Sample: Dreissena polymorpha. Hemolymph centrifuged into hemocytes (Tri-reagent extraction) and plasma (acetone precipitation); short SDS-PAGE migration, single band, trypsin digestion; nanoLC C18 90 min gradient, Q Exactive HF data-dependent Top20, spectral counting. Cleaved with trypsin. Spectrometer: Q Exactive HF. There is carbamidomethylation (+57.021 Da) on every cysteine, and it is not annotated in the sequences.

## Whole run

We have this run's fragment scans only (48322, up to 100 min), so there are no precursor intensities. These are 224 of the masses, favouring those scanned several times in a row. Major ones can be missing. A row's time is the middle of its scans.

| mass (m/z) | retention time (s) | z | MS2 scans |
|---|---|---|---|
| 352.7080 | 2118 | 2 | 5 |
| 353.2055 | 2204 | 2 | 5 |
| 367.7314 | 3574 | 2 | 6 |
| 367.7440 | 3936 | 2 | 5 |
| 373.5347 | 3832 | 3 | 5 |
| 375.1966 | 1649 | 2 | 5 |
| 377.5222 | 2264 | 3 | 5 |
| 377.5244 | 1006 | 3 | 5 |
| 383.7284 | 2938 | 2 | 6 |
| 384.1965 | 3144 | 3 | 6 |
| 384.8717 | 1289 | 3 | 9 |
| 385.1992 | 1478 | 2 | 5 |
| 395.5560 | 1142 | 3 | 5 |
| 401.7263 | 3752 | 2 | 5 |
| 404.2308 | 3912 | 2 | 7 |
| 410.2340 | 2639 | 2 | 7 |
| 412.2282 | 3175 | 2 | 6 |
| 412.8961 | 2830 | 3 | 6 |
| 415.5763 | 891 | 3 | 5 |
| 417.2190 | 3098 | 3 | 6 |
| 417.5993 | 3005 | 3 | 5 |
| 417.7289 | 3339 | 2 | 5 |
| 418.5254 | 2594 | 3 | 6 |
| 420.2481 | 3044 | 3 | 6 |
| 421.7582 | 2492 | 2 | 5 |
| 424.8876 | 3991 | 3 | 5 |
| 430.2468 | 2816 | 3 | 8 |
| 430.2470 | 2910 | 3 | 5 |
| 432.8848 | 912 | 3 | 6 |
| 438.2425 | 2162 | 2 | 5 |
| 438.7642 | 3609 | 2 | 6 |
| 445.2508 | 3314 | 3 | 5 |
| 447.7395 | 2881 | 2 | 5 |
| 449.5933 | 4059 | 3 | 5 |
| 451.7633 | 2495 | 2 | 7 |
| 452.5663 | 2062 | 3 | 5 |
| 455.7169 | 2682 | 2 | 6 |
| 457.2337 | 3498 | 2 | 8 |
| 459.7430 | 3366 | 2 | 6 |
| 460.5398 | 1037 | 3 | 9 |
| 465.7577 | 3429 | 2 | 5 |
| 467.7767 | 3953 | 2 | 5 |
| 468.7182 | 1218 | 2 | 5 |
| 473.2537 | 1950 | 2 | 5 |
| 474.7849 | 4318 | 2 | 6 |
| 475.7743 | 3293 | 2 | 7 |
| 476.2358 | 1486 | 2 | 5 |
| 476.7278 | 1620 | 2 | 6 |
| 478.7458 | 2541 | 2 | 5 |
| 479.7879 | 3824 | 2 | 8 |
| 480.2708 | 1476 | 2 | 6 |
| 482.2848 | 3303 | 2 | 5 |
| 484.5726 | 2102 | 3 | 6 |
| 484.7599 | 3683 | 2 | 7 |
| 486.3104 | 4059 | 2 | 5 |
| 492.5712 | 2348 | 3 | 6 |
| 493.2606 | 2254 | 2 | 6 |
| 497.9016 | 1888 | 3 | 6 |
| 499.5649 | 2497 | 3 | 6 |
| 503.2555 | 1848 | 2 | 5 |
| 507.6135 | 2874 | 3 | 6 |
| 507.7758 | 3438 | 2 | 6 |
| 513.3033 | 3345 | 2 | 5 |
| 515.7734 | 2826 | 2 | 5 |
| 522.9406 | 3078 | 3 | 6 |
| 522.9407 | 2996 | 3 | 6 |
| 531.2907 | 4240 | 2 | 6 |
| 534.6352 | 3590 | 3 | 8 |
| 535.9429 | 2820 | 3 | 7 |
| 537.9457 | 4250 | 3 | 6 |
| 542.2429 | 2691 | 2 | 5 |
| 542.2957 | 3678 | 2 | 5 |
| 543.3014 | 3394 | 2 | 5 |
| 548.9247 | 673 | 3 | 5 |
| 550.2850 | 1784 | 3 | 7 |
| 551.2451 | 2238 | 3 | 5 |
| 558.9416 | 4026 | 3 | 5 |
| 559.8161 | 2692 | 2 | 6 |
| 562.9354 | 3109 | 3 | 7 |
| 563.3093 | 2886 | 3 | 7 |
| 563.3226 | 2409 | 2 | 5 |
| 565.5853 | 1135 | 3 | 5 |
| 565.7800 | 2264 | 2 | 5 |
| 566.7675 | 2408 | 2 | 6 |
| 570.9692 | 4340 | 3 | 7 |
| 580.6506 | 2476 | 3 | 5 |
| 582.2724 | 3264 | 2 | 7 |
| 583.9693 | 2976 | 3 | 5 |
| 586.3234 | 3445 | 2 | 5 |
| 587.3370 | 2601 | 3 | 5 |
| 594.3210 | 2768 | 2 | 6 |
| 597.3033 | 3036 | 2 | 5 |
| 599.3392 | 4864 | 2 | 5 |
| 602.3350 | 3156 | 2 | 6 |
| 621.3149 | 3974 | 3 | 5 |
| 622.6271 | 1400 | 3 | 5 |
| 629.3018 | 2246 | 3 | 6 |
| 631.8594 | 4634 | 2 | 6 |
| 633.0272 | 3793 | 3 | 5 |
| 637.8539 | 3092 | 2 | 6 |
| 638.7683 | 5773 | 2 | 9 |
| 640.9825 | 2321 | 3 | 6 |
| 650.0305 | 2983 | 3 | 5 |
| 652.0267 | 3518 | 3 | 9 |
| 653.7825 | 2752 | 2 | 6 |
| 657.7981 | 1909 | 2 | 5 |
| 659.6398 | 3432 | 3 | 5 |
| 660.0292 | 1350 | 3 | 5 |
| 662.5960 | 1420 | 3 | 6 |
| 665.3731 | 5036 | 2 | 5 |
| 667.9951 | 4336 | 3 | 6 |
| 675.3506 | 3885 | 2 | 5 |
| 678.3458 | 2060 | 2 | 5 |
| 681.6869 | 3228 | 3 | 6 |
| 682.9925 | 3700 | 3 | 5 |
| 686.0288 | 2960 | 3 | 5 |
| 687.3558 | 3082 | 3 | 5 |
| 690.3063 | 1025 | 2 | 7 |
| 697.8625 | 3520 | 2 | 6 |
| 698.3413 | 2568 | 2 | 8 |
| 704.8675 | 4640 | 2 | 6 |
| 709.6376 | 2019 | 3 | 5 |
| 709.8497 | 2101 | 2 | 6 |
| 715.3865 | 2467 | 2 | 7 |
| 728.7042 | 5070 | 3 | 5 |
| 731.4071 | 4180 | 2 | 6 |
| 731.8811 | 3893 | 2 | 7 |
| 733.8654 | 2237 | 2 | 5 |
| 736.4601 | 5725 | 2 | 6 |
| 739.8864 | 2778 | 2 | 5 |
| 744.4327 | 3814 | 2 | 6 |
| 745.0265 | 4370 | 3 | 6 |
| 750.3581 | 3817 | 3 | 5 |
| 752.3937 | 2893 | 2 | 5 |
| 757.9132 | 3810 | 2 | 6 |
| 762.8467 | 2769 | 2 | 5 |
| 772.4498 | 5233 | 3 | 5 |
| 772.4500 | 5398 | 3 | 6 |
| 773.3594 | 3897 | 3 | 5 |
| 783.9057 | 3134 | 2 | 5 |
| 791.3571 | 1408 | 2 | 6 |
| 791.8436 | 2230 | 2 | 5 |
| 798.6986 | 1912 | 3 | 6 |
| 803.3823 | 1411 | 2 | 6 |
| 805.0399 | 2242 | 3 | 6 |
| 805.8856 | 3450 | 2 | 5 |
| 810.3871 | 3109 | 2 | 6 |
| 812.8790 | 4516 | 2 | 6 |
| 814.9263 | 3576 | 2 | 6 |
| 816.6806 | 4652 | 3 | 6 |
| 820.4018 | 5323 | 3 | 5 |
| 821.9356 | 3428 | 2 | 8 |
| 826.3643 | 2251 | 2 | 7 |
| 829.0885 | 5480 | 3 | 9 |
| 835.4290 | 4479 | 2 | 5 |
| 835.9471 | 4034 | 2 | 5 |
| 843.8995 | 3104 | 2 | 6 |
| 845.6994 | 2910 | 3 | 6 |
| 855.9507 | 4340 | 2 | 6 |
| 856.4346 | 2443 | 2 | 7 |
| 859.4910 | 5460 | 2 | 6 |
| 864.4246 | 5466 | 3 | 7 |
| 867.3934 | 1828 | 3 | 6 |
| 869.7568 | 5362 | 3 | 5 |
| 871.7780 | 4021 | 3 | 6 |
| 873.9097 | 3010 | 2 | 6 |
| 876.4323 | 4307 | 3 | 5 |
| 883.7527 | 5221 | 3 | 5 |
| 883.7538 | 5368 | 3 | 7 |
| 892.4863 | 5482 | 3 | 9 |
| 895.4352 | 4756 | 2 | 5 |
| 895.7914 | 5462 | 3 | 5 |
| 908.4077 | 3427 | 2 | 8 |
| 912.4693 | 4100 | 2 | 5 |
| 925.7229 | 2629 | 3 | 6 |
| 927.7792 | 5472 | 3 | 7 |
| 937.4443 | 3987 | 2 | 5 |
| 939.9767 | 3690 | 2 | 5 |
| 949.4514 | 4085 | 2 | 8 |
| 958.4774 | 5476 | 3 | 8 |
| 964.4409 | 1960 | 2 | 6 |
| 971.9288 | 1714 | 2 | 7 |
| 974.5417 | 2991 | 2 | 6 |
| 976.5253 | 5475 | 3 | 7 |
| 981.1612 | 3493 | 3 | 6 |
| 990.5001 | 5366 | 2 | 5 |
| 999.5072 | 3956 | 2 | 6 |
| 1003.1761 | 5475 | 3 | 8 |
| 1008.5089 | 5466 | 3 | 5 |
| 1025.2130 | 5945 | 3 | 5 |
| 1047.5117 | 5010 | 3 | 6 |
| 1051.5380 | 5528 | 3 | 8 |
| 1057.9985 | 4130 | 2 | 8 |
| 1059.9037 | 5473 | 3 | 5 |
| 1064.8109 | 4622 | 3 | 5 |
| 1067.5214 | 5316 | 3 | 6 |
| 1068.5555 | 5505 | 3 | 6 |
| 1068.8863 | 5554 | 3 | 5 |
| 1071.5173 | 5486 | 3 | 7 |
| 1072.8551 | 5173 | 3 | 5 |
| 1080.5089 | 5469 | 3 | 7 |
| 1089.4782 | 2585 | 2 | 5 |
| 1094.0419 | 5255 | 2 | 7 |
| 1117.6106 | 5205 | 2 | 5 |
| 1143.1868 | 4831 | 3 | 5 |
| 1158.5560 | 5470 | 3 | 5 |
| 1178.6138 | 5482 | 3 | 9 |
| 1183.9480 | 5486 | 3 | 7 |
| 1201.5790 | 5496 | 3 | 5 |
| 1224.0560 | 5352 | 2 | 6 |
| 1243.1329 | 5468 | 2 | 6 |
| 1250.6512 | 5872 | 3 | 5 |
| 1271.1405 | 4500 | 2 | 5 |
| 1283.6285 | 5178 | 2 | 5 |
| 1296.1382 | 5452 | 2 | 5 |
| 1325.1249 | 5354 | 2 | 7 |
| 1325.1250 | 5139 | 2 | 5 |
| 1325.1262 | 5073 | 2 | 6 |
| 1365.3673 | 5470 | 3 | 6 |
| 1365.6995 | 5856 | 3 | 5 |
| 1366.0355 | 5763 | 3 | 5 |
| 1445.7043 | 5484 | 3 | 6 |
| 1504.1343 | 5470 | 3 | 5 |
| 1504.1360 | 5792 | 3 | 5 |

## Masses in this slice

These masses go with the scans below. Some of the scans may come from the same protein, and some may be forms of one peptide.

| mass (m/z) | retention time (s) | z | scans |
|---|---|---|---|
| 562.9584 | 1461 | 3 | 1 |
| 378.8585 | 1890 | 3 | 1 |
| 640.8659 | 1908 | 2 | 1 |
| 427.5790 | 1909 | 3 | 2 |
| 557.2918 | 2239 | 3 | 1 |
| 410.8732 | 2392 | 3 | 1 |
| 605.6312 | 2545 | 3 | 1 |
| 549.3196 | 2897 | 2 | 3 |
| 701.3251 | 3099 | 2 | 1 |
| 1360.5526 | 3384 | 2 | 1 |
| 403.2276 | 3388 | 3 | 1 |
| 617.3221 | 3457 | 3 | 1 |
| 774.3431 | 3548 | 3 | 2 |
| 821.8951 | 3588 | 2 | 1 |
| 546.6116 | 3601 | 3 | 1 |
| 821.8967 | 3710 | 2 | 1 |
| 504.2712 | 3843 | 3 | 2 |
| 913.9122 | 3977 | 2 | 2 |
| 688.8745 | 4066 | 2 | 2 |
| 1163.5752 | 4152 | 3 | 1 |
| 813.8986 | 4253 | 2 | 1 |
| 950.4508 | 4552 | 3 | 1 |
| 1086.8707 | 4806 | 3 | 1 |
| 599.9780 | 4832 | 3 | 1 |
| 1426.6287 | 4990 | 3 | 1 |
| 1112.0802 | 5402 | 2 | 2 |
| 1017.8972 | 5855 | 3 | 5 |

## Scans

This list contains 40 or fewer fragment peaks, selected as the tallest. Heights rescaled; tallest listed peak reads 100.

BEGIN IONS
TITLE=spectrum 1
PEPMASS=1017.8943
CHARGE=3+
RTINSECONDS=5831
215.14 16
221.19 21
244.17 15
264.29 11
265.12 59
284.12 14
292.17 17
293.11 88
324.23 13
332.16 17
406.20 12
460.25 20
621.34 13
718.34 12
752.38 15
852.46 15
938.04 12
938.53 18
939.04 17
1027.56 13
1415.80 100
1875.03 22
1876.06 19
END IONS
Match: not identified

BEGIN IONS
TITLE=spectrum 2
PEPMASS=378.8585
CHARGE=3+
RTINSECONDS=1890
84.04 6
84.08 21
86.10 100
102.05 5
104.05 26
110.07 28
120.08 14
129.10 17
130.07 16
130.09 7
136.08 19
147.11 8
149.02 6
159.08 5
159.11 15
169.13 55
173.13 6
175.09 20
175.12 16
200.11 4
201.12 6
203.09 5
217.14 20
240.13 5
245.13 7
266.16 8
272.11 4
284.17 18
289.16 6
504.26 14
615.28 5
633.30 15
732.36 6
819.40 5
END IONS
Match: LMASVEGYHK
ID confidence: confident
Source protein: von Willebrand factor A domain-containing protein 5A-like (DPMN_108447, A0A9D4K8V2)
Assignments: immonium E-H2O 84.04 | immonium K-NH3 84.08 | immonium L/I 86.10 | immonium E 102.05 | immonium M 104.05 | immonium H 110.07 | y_1-H2O 129.10 | y_1-NH3 130.09 | immonium Y 136.08 | y_1 147.11 | int. AS 159.08 | a_2 217.14 | b_2 245.13 | y_2-H2O 266.16 | y_2 284.17 | y_4 504.26 | y_5-H2O 615.28 | y_5 633.30 | y_6 732.36 | y_7 819.40

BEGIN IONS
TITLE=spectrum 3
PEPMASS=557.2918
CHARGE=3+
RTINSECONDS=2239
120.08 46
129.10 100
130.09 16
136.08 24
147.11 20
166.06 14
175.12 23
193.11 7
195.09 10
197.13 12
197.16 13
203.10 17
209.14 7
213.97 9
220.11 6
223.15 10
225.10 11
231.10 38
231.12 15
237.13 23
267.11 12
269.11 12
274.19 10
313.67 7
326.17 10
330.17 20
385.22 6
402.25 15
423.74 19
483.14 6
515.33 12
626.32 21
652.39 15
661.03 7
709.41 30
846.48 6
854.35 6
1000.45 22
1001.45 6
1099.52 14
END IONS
Match: KLTEVVNEMHENVK
ID confidence: probable
Source protein: Glycerol-3-phosphate dehydrogenase [NAD(+)] (DPMN_078870, A0A9D3YR99)
Assignments: y_1-H2O 129.10 | y_1-NH3 130.09 | y_1 147.11 | y_5++ 313.67 | y_5 626.32 | y_8 1000.45 | y_9 1099.52

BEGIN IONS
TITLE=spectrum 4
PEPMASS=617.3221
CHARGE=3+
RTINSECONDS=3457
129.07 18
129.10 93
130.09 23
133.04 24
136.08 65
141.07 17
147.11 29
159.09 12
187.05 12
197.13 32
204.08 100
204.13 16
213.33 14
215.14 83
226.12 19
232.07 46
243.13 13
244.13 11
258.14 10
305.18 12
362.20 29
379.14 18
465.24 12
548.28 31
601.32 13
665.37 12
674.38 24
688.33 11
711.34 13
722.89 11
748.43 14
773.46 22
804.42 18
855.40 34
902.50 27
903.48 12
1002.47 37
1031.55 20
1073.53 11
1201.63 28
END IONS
Match: EIYDKGLEEVERIEK
ID confidence: confident
Source protein: DUF885 domain-containing protein (DPMN_139419, A0A9D4G8J4)
Assignments: y_1-H2O 129.10 | y_1-NH3 130.09 | immonium Y 136.08 | y_1 147.11 | a_2 215.14 | b_2 243.13 | y_2-H2O 258.14 | y_10++ 601.32 | y_11++ 665.37 | y_5 674.38 | b_6-H2O 688.33 | y_12++ 722.89 | y_6 773.46 | y_13++ 804.42 | y_7 902.50 | y_8 1031.55 | y_10 1201.63

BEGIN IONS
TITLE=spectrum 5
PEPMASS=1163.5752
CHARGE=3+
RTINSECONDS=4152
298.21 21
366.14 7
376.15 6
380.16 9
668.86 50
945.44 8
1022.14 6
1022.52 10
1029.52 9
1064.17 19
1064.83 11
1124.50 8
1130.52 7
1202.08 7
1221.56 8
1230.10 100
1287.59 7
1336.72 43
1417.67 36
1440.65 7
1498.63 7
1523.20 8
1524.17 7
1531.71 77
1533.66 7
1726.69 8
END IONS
Match: VVVKPMPYDGPGGTYSFGSPDGTRPGVFYANVR selected as M+1
ID confidence: possible
Source protein: DUF885 domain-containing protein (DPMN_139419, A0A9D4G8J4), if the peptide is right
Assignments: b_3 298.21 | int. PYD 376.15 | y_12++ 668.86 | y_9 1022.52 | b_9 1029.52 | y_30+++ 1064.17 | y_24-NH3++ 1221.56 | y_24++ 1230.10 | y_25++ 1287.59 | y_12 1336.72 | y_27++ 1417.67 | y_29-NH3++ 1523.20 | y_29++ 1531.71

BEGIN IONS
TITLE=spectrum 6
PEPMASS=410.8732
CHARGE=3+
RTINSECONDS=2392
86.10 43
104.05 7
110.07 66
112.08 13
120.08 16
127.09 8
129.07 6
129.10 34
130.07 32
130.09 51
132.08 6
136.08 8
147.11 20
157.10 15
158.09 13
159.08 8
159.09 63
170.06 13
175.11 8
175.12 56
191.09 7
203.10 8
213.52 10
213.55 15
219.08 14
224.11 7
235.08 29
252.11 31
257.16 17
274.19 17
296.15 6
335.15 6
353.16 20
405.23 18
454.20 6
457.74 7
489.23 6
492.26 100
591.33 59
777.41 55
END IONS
Match: TTNHWVSMVR
ID confidence: confident
Source protein: DUF885 domain-containing protein (DPMN_139419, A0A9D4G8J4)
Assignments: immonium M 104.05 | immonium H 110.07 | y_1-NH3 158.09 | immonium W 159.09 | a_2 175.11 | y_1 175.12 | int. SM-CO 191.09 | b_2 203.10 | int. SM 219.08 | int. NH-CO 224.11 | int. NH 252.11 | y_2-NH3 257.16 | y_2 274.19 | int. TNH-H2O 335.15 | int. TNH 353.16 | y_3 405.23 | b_4 454.20 | y_7++ 457.74 | y_4 492.26 | y_5 591.33 | y_6 777.41

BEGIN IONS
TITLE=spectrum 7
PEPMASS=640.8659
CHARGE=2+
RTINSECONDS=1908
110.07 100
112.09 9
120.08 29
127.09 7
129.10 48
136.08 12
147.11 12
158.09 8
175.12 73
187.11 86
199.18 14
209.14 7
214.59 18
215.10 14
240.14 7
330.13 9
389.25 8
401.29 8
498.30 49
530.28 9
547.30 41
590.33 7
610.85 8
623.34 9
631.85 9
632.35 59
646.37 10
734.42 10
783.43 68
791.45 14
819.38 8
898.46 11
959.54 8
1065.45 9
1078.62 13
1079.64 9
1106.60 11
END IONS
Match: LIRDHVGPAFR
ID confidence: confident
Source protein: Glucosylceramidase (DPMN_085471, A0A9D4BLY6)
Assignments: immonium H 110.07 | immonium R-NH3 112.09 | immonium F 120.08 | y_1-NH3 158.09 | y_1 175.12 | a_2 199.18 | b_4 498.30 | y_5-NH3 530.28 | y_5 547.30 | p-NH3++ 632.35 | y_6 646.37 | b_6 734.42 | y_7 783.43 | b_7 791.45 | y_8 898.46 | b_9 959.54 | a_10 1078.62 | b_10 1106.60

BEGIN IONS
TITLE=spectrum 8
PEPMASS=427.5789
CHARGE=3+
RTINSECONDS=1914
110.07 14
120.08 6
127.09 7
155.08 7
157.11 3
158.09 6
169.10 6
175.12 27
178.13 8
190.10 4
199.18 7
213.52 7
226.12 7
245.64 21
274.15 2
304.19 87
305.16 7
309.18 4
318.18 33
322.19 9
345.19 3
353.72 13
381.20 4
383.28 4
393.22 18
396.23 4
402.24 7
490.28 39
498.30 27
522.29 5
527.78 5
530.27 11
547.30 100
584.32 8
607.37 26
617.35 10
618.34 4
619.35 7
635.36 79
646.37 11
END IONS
The same neutral mass as scan 7, at another charge and at about the same time. Recurring here: scan 7's b_4, y_1, y_5 and y_6.
Match: LIRDHVGPAFR
ID confidence: confident
Source protein: Glucosylceramidase (DPMN_085471, A0A9D4BLY6)
Assignments: immonium H 110.07 | immonium F 120.08 | int. GP-CO 127.09 | int. GP 155.08 | y_1-H2O 157.11 | y_1-NH3 158.09 | int. PA 169.10 | y_1 175.12 | a_2 199.18 | int. GPA 226.12 | y_4++ 245.64 | y_5++ 274.15 | y_2-NH3 305.16 | b_5-H2O++ 309.18 | b_5++ 318.18 | y_2 322.19 | b_3 383.28 | y_3 393.22 | b_7++ 396.23 | y_4 490.28 | b_4 498.30 | y_9++ 527.78 | y_5-NH3 530.27 | y_5 547.30 | y_10++ 584.32 | a_5 607.37 | b_5-H2O 617.35 | b_5 635.36 | y_6 646.37

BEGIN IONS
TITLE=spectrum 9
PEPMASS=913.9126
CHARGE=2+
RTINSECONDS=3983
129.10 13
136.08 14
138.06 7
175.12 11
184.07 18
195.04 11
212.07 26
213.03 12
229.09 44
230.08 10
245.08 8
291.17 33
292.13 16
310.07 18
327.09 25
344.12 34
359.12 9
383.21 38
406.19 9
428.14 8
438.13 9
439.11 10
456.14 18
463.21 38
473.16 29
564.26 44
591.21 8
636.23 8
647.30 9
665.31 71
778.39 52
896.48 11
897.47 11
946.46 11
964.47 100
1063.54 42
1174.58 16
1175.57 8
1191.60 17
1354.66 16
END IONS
Match: NNDEYQVWLTTGDGSK
ID confidence: confident
Source protein: Glucosylceramidase (DPMN_085471, A0A9D4BLY6)
Assignments: y_1-H2O 129.10 | immonium Y 136.08 | b_2-NH3 212.07 | b_2 229.09 | int. ND 230.08 | int. DE 245.08 | y_3 291.17 | int. YQ 292.13 | b_3-NH3 327.09 | b_3 344.12 | int. NDE 359.12 | y_4 406.19 | b_4-NH3 456.14 | y_5 463.21 | b_4 473.16 | y_6 564.26 | b_5 636.23 | y_7-H2O 647.30 | y_7 665.31 | y_8 778.39 | y_9-H2O 946.46 | y_9 964.47 | y_10 1063.54 | y_11-NH3 1174.58 | y_11 1191.60 | y_12 1354.66

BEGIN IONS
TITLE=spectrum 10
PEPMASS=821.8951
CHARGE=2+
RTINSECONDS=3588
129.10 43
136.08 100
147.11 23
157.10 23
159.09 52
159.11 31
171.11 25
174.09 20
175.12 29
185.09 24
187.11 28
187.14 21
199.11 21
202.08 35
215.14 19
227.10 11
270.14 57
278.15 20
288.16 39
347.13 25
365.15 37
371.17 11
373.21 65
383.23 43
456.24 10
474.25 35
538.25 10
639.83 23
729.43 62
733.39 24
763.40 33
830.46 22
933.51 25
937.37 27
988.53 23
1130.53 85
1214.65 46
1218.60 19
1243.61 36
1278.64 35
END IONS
Match: NSYPTM[+15.9949]TVNVELMK
ID confidence: probable
Source protein: Glucosylceramidase (DPMN_085471, A0A9D4BLY6)
Assignments: y_1-H2O 129.10 | immonium Y 136.08 | y_1 147.11 | a_2 174.09 | b_2 202.08 | y_2 278.15 | b_3-H2O 347.13 | b_3 365.15 | int. NVEL 456.24 | y_11++ 639.83 | y_6 733.39 | y_8 933.51 | y_11-CH4SO 1214.65 | y_11 1278.64

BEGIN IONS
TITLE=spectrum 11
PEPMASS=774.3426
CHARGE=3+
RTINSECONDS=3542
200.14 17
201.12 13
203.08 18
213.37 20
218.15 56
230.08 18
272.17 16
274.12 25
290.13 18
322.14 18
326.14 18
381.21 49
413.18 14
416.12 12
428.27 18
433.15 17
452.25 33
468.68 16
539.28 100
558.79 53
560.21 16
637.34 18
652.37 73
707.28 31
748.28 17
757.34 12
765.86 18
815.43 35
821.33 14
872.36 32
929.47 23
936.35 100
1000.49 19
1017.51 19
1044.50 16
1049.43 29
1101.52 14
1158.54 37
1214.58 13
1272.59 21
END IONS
Match: TSHSM[+15.9949]FGGDLNGGDNYLSAYAK
ID confidence: confident
Source protein: Glucosylceramidase (DPMN_085471, A0A9D4BLY6)
Assignments: y_2-H2O 200.14 | y_2-NH3 201.12 | y_2 218.15 | int. DN 230.08 | int. SAY 322.14 | b_3 326.14 | y_3 381.21 | b_4 413.18 | y_4 452.25 | b_9++ 468.68 | y_5 539.28 | b_5 560.21 | y_6 652.37 | b_6 707.28 | y_7 815.43 | b_8 821.33 | b_9-CH4SO 872.36 | y_8 929.47 | b_9 936.35 | y_9 1044.50 | b_10 1049.43 | y_10 1101.52 | y_11 1158.54 | y_12 1272.59

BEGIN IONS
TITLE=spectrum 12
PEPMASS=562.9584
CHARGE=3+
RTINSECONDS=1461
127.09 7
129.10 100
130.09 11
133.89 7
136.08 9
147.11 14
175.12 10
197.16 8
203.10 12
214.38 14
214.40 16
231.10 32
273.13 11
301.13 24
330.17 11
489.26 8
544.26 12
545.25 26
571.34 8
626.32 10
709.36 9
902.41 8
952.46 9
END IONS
Match: KLTEVVNEM[+15.9949]HENVK selected as M+1
ID confidence: probable
Source protein: Glycerol-3-phosphate dehydrogenase [NAD(+)] (DPMN_078870, A0A9D3YR99)
Assignments: y_1-H2O 129.10 | y_1-NH3 130.09 | y_1 147.11 | y_4 489.26 | b_5 571.34 | y_5 626.32 | y_6-CH4SO 709.36 | y_7 902.41

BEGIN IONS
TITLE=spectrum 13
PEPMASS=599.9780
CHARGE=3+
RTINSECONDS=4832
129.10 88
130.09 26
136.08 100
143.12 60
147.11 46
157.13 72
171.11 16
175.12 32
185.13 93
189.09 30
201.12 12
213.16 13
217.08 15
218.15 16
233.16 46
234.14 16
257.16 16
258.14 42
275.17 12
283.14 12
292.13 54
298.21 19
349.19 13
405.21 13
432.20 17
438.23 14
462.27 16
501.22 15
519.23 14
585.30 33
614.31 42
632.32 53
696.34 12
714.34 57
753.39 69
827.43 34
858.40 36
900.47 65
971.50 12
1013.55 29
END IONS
Match: FFHSLPELIEFYQK
ID confidence: confident
Source protein: SH2 domain-containing protein (DPMN_146760, A0A9D4F754)
Assignments: y_1-H2O 129.10 | y_1-NH3 130.09 | immonium Y 136.08 | y_1 147.11 | int. SL 201.12 | y_2-H2O 257.16 | y_2-NH3 258.14 | y_2 275.17 | int. YQ 292.13 | y_6-H2O++ 405.21 | b_3 432.20 | y_3 438.23 | b_4-H2O 501.22 | b_4 519.23 | y_4 585.30 | b_5-H2O 614.31 | b_5 632.32 | y_5-H2O 696.34 | y_5 714.34 | y_6 827.43 | b_8 971.50

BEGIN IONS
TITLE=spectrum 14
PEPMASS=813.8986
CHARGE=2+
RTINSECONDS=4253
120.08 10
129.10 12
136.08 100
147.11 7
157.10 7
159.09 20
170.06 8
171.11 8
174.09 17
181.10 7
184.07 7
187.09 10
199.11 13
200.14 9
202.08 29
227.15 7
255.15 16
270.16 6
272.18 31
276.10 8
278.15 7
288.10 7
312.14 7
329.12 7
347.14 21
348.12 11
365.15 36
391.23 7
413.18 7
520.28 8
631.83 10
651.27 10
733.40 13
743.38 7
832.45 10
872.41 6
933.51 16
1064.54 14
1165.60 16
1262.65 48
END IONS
Relative to scan 10, the neutral mass is about 15.99 Da lighter. The peaks in common include scan 10's b_2, b_3, y_1, y_2 and y_8. Shifted by that mass, divided by the ion's charge: scan 10's y_11 to 1262.65, y_11++ to 631.83.
Match: NSYPTMTVNVELMK
ID confidence: confident
Source protein: Glucosylceramidase (DPMN_085471, A0A9D4BLY6)
Assignments: y_1-H2O 129.10 | immonium Y 136.08 | y_1 147.11 | int. PT-CO 171.11 | a_2 174.09 | int. PT-H2O 181.10 | b_2-H2O 184.07 | int. PT 199.11 | b_2 202.08 | y_2 278.15 | b_3-H2O 347.14 | b_3-NH3 348.12 | b_3 365.15 | y_3 391.23 | y_4 520.28 | y_11++ 631.83 | y_7 832.45 | y_8 933.51 | y_9 1064.54 | y_10 1165.60 | y_11 1262.65

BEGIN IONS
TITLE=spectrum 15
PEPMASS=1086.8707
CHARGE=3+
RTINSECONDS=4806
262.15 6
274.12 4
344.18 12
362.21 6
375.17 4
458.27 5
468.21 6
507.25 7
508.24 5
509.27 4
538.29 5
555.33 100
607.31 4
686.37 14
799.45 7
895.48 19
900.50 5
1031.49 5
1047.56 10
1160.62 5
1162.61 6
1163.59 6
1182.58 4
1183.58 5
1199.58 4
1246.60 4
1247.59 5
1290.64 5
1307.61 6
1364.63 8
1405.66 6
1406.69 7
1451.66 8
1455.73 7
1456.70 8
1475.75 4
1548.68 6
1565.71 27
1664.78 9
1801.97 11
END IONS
Match: QLQDAEAALQQEIETDWQLQSDKTNQVK selected as M+1
ID confidence: possible
Source protein: von Willebrand factor A domain-containing protein 5A-like (DPMN_108447, A0A9D4K8V2), if the peptide is right
Assignments: b_4-NH3 468.21 | y_17++ 1031.49 | y_10 1160.62 | b_12-H2O 1307.61

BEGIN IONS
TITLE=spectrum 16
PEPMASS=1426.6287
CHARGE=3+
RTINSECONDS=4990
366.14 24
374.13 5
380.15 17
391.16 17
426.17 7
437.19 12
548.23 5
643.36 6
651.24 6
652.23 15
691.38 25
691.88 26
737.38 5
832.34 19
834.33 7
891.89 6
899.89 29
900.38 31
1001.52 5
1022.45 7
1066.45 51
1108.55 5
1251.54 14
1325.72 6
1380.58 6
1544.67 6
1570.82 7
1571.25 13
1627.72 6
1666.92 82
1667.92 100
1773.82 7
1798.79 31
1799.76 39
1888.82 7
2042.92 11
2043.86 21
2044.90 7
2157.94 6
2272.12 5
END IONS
Match: QDFYDISLVDGYN[+0.9840]IQM[+15.9949]SINPFPGTYEGQPHGNYYCR selected as M+2
ID confidence: unlikely
Other possibilities: QDFYDISLVDGYNIQM[+15.9949]SIN[+0.9840]PFPGTYEGQPHGNYYCR selected as M+2 (unlikely)
Source protein: Thaumatin-like protein (DPMN_098697, A0A9D4LCL7), if the peptide is right
Assignments for the leading candidate: b_3-NH3 374.13 | b_3 391.16 | int. DFY 426.17 | int. PGTYE 548.23 | b_5-H2O 651.24 | b_5-NH3 652.23 | y_6 832.34 | y_15++ 899.89 | y_8 1066.45 | y_10 1251.54 | y_11 1380.58 | b_14-NH3 1627.72 | y_15 1798.79 | b_32-NH3++ 1799.76

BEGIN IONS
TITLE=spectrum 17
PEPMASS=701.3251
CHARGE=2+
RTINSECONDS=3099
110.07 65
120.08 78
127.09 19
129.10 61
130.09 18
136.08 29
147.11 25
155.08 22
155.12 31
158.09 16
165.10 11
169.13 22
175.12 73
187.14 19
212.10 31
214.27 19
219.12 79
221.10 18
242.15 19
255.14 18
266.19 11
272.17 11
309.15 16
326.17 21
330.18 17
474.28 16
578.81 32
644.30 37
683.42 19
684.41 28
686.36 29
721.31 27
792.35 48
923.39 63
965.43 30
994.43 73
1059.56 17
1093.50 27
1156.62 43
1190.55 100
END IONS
Match: GGPPVAMAMCSAPR
ID confidence: confident
Source protein: von Willebrand factor A domain-containing protein 5A-like (DPMN_108447, A0A9D4K8V2)
Assignments: int. GP-CO 127.09 | int. GP 155.08 | y_1-NH3 158.09 | y_1 175.12 | b_3 212.10 | y_2-NH3 255.14 | y_2 272.17 | b_4 309.15 | y_12++ 644.30 | y_6 721.31 | y_7 792.35 | y_8 923.39 | y_9 994.43 | y_10 1093.50 | y_11 1190.55

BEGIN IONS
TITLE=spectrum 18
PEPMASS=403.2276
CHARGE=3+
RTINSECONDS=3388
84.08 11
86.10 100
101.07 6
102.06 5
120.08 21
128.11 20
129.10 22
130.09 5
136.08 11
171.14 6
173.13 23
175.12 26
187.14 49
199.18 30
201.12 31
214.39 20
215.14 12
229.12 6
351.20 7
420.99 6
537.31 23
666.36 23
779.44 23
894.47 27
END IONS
Match: VTLDLESFKR
ID confidence: confident
Source protein: RING-type E3 ubiquitin transferase (DPMN_125827, A0A9D4JV23)
Assignments: immonium K-NH3 84.08 | immonium L/I 86.10 | immonium E 102.06 | immonium F 120.08 | a_2 173.13 | y_1 175.12 | int. TL-CO 187.14 | b_2 201.12 | int. TL 215.14 | int. LD 229.12 | y_4 537.31 | y_5 666.36 | y_6 779.44 | y_7 894.47

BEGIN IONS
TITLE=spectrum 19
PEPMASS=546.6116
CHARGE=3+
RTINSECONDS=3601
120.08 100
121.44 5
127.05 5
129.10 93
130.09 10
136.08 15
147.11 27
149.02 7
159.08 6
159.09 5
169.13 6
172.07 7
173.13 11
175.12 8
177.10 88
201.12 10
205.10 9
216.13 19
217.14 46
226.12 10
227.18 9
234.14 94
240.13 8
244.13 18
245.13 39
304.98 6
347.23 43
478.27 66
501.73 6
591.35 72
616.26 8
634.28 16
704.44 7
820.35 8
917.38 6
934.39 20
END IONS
Match: GFDKDAEGNILMISK
ID confidence: confident
Source protein: Glycerol-3-phosphate dehydrogenase [NAD(+)] (DPMN_078870, A0A9D3YR99)
Assignments: immonium F 120.08 | y_1-H2O 129.10 | y_1-NH3 130.09 | y_1 147.11 | int. GN 172.07 | int. IS-CO 173.13 | a_2 177.10 | int. IS 201.12 | b_2 205.10 | y_2-H2O 216.13 | int. LM-CO 217.14 | int. IL 227.18 | y_2 234.14 | int. DK 244.13 | int. LM 245.13 | y_3 347.23 | y_4 478.27 | y_5 591.35 | b_6 634.28 | y_6 704.44 | b_8 820.35 | b_9 934.39

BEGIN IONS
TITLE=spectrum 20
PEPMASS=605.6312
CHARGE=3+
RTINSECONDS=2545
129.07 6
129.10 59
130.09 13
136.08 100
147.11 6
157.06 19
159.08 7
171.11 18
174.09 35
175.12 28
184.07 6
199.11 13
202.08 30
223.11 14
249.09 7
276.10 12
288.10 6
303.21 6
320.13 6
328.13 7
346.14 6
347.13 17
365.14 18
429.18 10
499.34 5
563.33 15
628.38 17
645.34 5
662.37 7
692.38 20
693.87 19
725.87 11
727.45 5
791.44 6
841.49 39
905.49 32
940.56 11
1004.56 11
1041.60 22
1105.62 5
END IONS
Compared with scan 10, this peptide measures about 172.10 Da heavier. The peaks in common include scan 10's b_2 and b_3. Shifted by that mass, divided by the ion's charge: that scan's y_6 to 905.49 (y_7 here), y_8 to 1105.62 (y_9 here), y_11++ to 725.87 (y_12++ here).
Match: NSYPTM[+15.9949]TVNVELM[+15.9949]KR
ID confidence: confident
Source protein: Glucosylceramidase (DPMN_085471, A0A9D4BLY6)
Assignments: immonium Y 136.08 | int. PT-CO 171.11 | a_2 174.09 | y_1 175.12 | b_2-H2O 184.07 | int. PT 199.11 | b_2 202.08 | int. TM[+15.9949] 249.09 | y_2 303.21 | int. PTM[+15.9949]-H2O 328.13 | int. PTM[+15.9949] 346.14 | b_3-H2O 347.13 | b_3 365.14 | y_4-CH4SO 499.34 | y_4 563.33 | y_5-CH4SO 628.38 | y_5 692.38 | y_12-CH4SO++ 693.87 | y_12++ 725.87 | y_6-CH4SO 727.45 | y_6 791.44 | y_7-CH4SO 841.49 | y_7 905.49 | y_8-CH4SO 940.56 | y_8 1004.56 | y_9-CH4SO 1041.60 | y_9 1105.62

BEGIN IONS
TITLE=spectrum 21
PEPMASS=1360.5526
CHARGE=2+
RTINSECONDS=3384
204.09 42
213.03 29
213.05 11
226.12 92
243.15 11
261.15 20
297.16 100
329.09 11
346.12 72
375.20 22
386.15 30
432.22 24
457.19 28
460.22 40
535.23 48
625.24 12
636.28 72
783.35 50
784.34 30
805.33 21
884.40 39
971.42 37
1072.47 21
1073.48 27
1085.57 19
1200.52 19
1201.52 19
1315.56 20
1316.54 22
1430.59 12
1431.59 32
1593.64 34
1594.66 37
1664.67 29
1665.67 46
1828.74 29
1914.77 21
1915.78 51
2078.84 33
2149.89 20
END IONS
Match: NACPQAYSYAYDDQ[+0.9840]TSTFTCNNK
ID confidence: probable
Source protein: Thaumatin-like protein (DPMN_098697, A0A9D4LCL7)
Assignments: int. PQ 226.12 | y_2-H2O 243.15 | y_2 261.15 | int. PQA 297.16 | b_3-NH3 329.09 | b_3 346.12 | y_3 375.20 | int. CPQ 386.15 | int. ACPQ 457.19 | int. PQAY 460.22 | y_4 535.23 | b_6-NH3 625.24 | y_5 636.28 | y_6 783.35 | b_7 805.33 | y_7 884.40 | y_8 971.42 | y_9 1072.47 | y_9 iso1 1073.48 | y_10 1201.52 | y_11 1316.54 | y_12 1431.59 | y_13 1594.66 | y_14 1665.67 | y_15 1828.74 | y_16 1915.78 | y_17 2078.84 | y_18 2149.89

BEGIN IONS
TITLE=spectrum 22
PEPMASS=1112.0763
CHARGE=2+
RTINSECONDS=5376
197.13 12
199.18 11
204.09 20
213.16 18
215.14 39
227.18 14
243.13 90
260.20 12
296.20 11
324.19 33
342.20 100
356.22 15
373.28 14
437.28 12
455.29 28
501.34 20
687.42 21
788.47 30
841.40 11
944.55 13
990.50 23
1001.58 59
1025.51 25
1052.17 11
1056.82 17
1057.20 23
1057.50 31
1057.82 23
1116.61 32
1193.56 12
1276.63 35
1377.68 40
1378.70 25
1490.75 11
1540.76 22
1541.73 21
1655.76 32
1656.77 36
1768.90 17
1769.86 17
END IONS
Match: none found

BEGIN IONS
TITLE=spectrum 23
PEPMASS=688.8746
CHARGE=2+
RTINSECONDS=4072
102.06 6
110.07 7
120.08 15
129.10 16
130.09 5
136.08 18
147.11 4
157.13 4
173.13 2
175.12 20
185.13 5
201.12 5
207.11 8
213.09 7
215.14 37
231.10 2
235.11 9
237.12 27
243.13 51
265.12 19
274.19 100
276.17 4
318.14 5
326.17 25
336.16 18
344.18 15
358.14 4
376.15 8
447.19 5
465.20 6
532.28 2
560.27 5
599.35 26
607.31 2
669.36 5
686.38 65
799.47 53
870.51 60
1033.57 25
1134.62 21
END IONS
Match: LETYAISPIDVR
ID confidence: confident
Source protein: Macroglobulin domain-containing protein (DPMN_128610, A0A9D4JVX0)
Assignments: immonium E 102.06 | immonium Y 136.08 | int. AI-CO 157.13 | int. IS-CO 173.13 | y_1 175.12 | int. AI 185.13 | int. IS 201.12 | int. YA-CO 207.11 | int. ET-H2O 213.09 | a_2 215.14 | int. ET 231.10 | int. YA 235.11 | int. TY-CO 237.12 | b_2 243.13 | int. TY 265.12 | y_2 274.19 | int. TYA-H2O 318.14 | b_3-H2O 326.17 | int. TYA 336.16 | b_3 344.18 | int. ETYA 465.20 | b_5-H2O 560.27 | y_5 599.35 | y_6-NH3 669.36 | y_6 686.38 | y_7 799.47 | y_8 870.51 | y_9 1033.57 | y_10 1134.62

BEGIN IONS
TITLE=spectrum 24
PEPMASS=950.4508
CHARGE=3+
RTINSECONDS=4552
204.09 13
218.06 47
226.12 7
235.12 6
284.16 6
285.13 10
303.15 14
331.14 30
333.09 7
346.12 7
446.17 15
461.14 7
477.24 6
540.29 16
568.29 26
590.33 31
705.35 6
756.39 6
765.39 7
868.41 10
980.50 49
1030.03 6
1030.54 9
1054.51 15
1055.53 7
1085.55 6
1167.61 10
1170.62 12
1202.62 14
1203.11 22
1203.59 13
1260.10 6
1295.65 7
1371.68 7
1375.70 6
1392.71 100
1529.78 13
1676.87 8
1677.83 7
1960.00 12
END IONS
Match: CGLDGCQVPSVFHPQLSVYDISSQR
ID confidence: likely
Assignments: b_2 218.06 | int. PQ 226.12 | int. HP 235.12 | int. VPS 284.16 | int. FH 285.13 | a_3 303.15 | b_3 331.14 | int. DGC 333.09 | int. GCQ 346.12 | b_4 446.17 | int. DGCQ 461.14 | y_4 477.24 | int. PSVFH 568.29 | y_5 590.33 | y_6 705.35 | y_13-H2O++ 756.39 | y_13++ 765.39 | y_7 868.41 | y_17++ 980.50 | y_18++ 1030.03 | y_18++ iso1 1030.54 | y_9 1054.51 | y_19-NH3++ 1085.55 | y_10 1167.61 | y_22++ 1260.10 | y_11 1295.65 | y_12-NH3 1375.70 | y_12 1392.71 | y_13 1529.78 | y_17 1960.00

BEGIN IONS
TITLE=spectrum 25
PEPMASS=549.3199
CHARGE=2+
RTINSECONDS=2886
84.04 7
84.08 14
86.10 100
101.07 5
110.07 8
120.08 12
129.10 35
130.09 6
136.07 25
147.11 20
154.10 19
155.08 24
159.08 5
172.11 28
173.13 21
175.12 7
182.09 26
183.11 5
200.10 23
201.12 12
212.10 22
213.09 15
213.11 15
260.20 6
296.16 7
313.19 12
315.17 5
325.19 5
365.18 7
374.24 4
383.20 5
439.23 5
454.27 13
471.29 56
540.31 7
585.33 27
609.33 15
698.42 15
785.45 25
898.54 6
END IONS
Match: QALSINPNLK
ID confidence: confident
Source protein: Glucosylceramidase (DPMN_085471, A0A9D4BLY6)
Assignments: immonium Q-NH3 84.04 | immonium K-NH3 84.08 | immonium L/I 86.10 | a_1 101.07 | y_1-H2O 129.10 | y_1-NH3 130.09 | y_1 147.11 | a_2 172.11 | int. LS-CO 173.13 | b_2-H2O 182.09 | int. LS-H2O 183.11 | b_2 200.10 | int. LS 201.12 | int. NP 212.10 | y_2 260.20 | b_3-NH3 296.16 | b_3 313.19 | int. SIN 315.17 | int. INP 325.19 | y_3 374.24 | b_4-NH3 383.20 | int. INPN 439.23 | y_4-NH3 454.27 | y_4 471.29 | p-H2O++ 540.31 | y_5 585.33 | b_6-H2O 609.33 | y_6 698.42 | y_7 785.45 | y_8 898.54

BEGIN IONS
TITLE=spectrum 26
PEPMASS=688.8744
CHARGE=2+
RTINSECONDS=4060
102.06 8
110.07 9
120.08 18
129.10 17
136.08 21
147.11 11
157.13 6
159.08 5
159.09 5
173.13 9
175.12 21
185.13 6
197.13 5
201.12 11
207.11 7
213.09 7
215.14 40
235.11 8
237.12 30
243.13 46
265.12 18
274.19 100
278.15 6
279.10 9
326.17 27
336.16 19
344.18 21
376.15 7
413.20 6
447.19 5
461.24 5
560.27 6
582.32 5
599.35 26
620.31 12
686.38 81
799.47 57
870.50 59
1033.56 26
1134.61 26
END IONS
Same precursor as scan 23 and at about the same time. The peaks in common include that scan's y_1, y_2, y_5, y_6, y_7, y_8, y_9 and y_10.
Match: LETYAISPIDVR
ID confidence: confident
Source protein: Macroglobulin domain-containing protein (DPMN_128610, A0A9D4JVX0)
Assignments: immonium E 102.06 | immonium Y 136.08 | int. AI-CO 157.13 | int. IS-CO 173.13 | y_1 175.12 | int. AI 185.13 | int. IS 201.12 | int. YA-CO 207.11 | a_2 215.14 | int. YA 235.11 | int. TY-CO 237.12 | b_2 243.13 | int. TY 265.12 | y_2 274.19 | b_3-H2O 326.17 | int. TYA 336.16 | b_3 344.18 | int. SPID 413.20 | b_5-H2O 560.27 | y_5-NH3 582.32 | y_5 599.35 | y_6 686.38 | y_7 799.47 | y_8 870.50 | y_9 1033.56 | y_10 1134.61

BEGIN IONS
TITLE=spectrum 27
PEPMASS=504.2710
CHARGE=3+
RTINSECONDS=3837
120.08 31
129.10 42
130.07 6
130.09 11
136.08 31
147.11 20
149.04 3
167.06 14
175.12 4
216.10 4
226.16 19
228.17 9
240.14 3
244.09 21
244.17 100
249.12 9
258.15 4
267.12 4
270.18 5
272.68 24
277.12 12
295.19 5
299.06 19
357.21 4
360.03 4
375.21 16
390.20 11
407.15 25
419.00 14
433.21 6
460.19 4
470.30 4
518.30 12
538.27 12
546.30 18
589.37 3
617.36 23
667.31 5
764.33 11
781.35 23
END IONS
Match: VKEFLINEYMPK
ID confidence: confident
Source protein: DUF885 domain-containing protein (DPMN_139419, A0A9D4G8J4)
Assignments: immonium F 120.08 | y_1-H2O 129.10 | y_1-NH3 130.09 | immonium Y 136.08 | y_1 147.11 | int. NE-CO 216.10 | y_2-H2O 226.16 | b_2 228.17 | int. KE-H2O 240.14 | int. NE 244.09 | y_2 244.17 | int. EF-CO 249.12 | int. KE 258.15 | int. EF 277.12 | b_3 357.21 | y_3 375.21 | int. EFL 390.20 | int. NEY 407.15 | int. KEFL 518.30 | y_4 538.27 | a_5 589.37 | b_5 617.36 | y_5 667.31 | y_6-NH3 764.33 | y_6 781.35

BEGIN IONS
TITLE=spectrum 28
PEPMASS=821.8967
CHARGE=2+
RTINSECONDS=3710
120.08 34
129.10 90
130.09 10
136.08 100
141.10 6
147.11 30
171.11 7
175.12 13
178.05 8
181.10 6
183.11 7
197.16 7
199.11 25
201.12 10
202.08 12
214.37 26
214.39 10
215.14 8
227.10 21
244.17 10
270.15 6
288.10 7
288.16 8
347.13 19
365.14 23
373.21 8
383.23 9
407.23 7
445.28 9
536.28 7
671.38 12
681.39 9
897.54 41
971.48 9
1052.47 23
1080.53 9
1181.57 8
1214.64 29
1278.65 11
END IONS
Same precursor as scan 10, but 2 min later. A modification may sit on another residue here, which would move the fragments between the two sites. The peaks in common include scan 10's b_2, b_3, y_1 and y_11.
Match: NSYPTMTVNVELM[+15.9949]K
ID confidence: probable
Source protein: Glucosylceramidase (DPMN_085471, A0A9D4BLY6)
Assignments: y_1-H2O 129.10 | y_1-NH3 130.09 | immonium Y 136.08 | y_1 147.11 | b_2 202.08 | b_3-H2O 347.13 | b_3 365.14 | y_3 407.23 | y_4 536.28 | y_9 1080.53 | y_10 1181.57 | y_11-CH4SO 1214.64 | y_11 1278.65

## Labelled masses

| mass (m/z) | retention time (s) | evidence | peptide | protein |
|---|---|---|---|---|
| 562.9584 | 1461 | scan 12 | KLTEVVNEM[+15.9949]HENVK selected as M+1 | Glycerol-3-phosphate dehydrogenase [NAD(+)] (A0A9D3YR99) |
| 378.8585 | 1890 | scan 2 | LMASVEGYHK | von Willebrand factor A domain-containing protein 5A-like (A0A9D4K8V2) |
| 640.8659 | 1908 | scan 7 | LIRDHVGPAFR | Glucosylceramidase (A0A9D4BLY6) |
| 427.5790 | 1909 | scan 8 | LIRDHVGPAFR | Glucosylceramidase (A0A9D4BLY6) |
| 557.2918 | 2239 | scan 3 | KLTEVVNEMHENVK | Glycerol-3-phosphate dehydrogenase [NAD(+)] (A0A9D3YR99) |
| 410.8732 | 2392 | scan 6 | TTNHWVSMVR | DUF885 domain-containing protein (A0A9D4G8J4) |
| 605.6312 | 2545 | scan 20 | NSYPTM[+15.9949]TVNVELM[+15.9949]KR | Glucosylceramidase (A0A9D4BLY6) |
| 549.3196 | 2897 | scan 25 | QALSINPNLK | Glucosylceramidase (A0A9D4BLY6) |
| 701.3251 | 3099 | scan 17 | GGPPVAMAMCSAPR | von Willebrand factor A domain-containing protein 5A-like (A0A9D4K8V2) |
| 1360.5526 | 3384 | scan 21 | NACPQAYSYAYDDQ[+0.9840]TSTFTCNNK | Thaumatin-like protein (A0A9D4LCL7) |
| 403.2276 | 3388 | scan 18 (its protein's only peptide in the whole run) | VTLDLESFKR | RING-type E3 ubiquitin transferase (A0A9D4JV23) (rests on one peptide) |
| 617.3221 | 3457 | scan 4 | EIYDKGLEEVERIEK | DUF885 domain-containing protein (A0A9D4G8J4) |
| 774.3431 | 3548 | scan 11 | TSHSM[+15.9949]FGGDLNGGDNYLSAYAK | Glucosylceramidase (A0A9D4BLY6) |
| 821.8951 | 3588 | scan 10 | NSYPTM[+15.9949]TVNVELMK | Glucosylceramidase (A0A9D4BLY6) |
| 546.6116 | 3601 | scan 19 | GFDKDAEGNILMISK | Glycerol-3-phosphate dehydrogenase [NAD(+)] (A0A9D3YR99) |
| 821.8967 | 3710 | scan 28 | NSYPTMTVNVELM[+15.9949]K | Glucosylceramidase (A0A9D4BLY6) |
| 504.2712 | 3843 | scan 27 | VKEFLINEYMPK | DUF885 domain-containing protein (A0A9D4G8J4) |
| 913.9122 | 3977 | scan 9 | NNDEYQVWLTTGDGSK | Glucosylceramidase (A0A9D4BLY6) |
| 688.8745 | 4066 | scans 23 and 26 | LETYAISPIDVR | Macroglobulin domain-containing protein (A0A9D4JVX0) |
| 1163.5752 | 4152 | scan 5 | VVVKPMPYDGPGGTYSFGSPDGTRPGVFYANVR selected as M+1 (uncertain) | DUF885 domain-containing protein (A0A9D4G8J4), if the peptide is right |
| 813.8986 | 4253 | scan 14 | NSYPTMTVNVELMK | Glucosylceramidase (A0A9D4BLY6) |
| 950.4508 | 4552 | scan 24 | CGLDGCQVPSVFHPQLSVYDISSQR (uncertain) | - |
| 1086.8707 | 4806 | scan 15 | QLQDAEAALQQEIETDWQLQSDKTNQVK selected as M+1 (uncertain) | von Willebrand factor A domain-containing protein 5A-like (A0A9D4K8V2), if the peptide is right |
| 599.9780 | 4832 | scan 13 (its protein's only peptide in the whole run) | FFHSLPELIEFYQK | SH2 domain-containing protein (A0A9D4F754) (rests on one peptide) |
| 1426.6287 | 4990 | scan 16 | QDFYDISLVDGYN[+0.9840]IQM[+15.9949]SINPFPGTYEGQPHGNYYCR selected as M+2 (only a guess) | Thaumatin-like protein (A0A9D4LCL7), if the peptide is right |
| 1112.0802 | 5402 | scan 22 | not assigned | - |
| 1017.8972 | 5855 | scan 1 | not assigned | - |

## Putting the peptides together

- Scans 2 and 17: 2 peptides of von Willebrand factor A domain-containing protein 5A-like (DPMN_108447, A0A9D4K8V2). These scans cover residues 192-201 and 660-673 of its 675 residues. Scan 15 may belong here too.
- Scans 3, 12 and 19: 2 peptides of Glycerol-3-phosphate dehydrogenase [NAD(+)] (DPMN_078870, A0A9D3YR99). These scans cover residues 50-63 and 122-136 of its 350 residues.
- Scans 4, 6 and 27: 3 peptides of DUF885 domain-containing protein (DPMN_139419, A0A9D4G8J4). These scans cover residues 173-182, 805-816 and 849-863 of its 1042 residues. Scan 5 may belong here too.
- Scans 7, 8, 9, 10, 11, 14, 20, 25 and 28: 6 peptides of Glucosylceramidase (DPMN_085471, A0A9D4BLY6). These scans cover residues 26-41, 160-169, 183-204 and 234-259 of its 430 residues.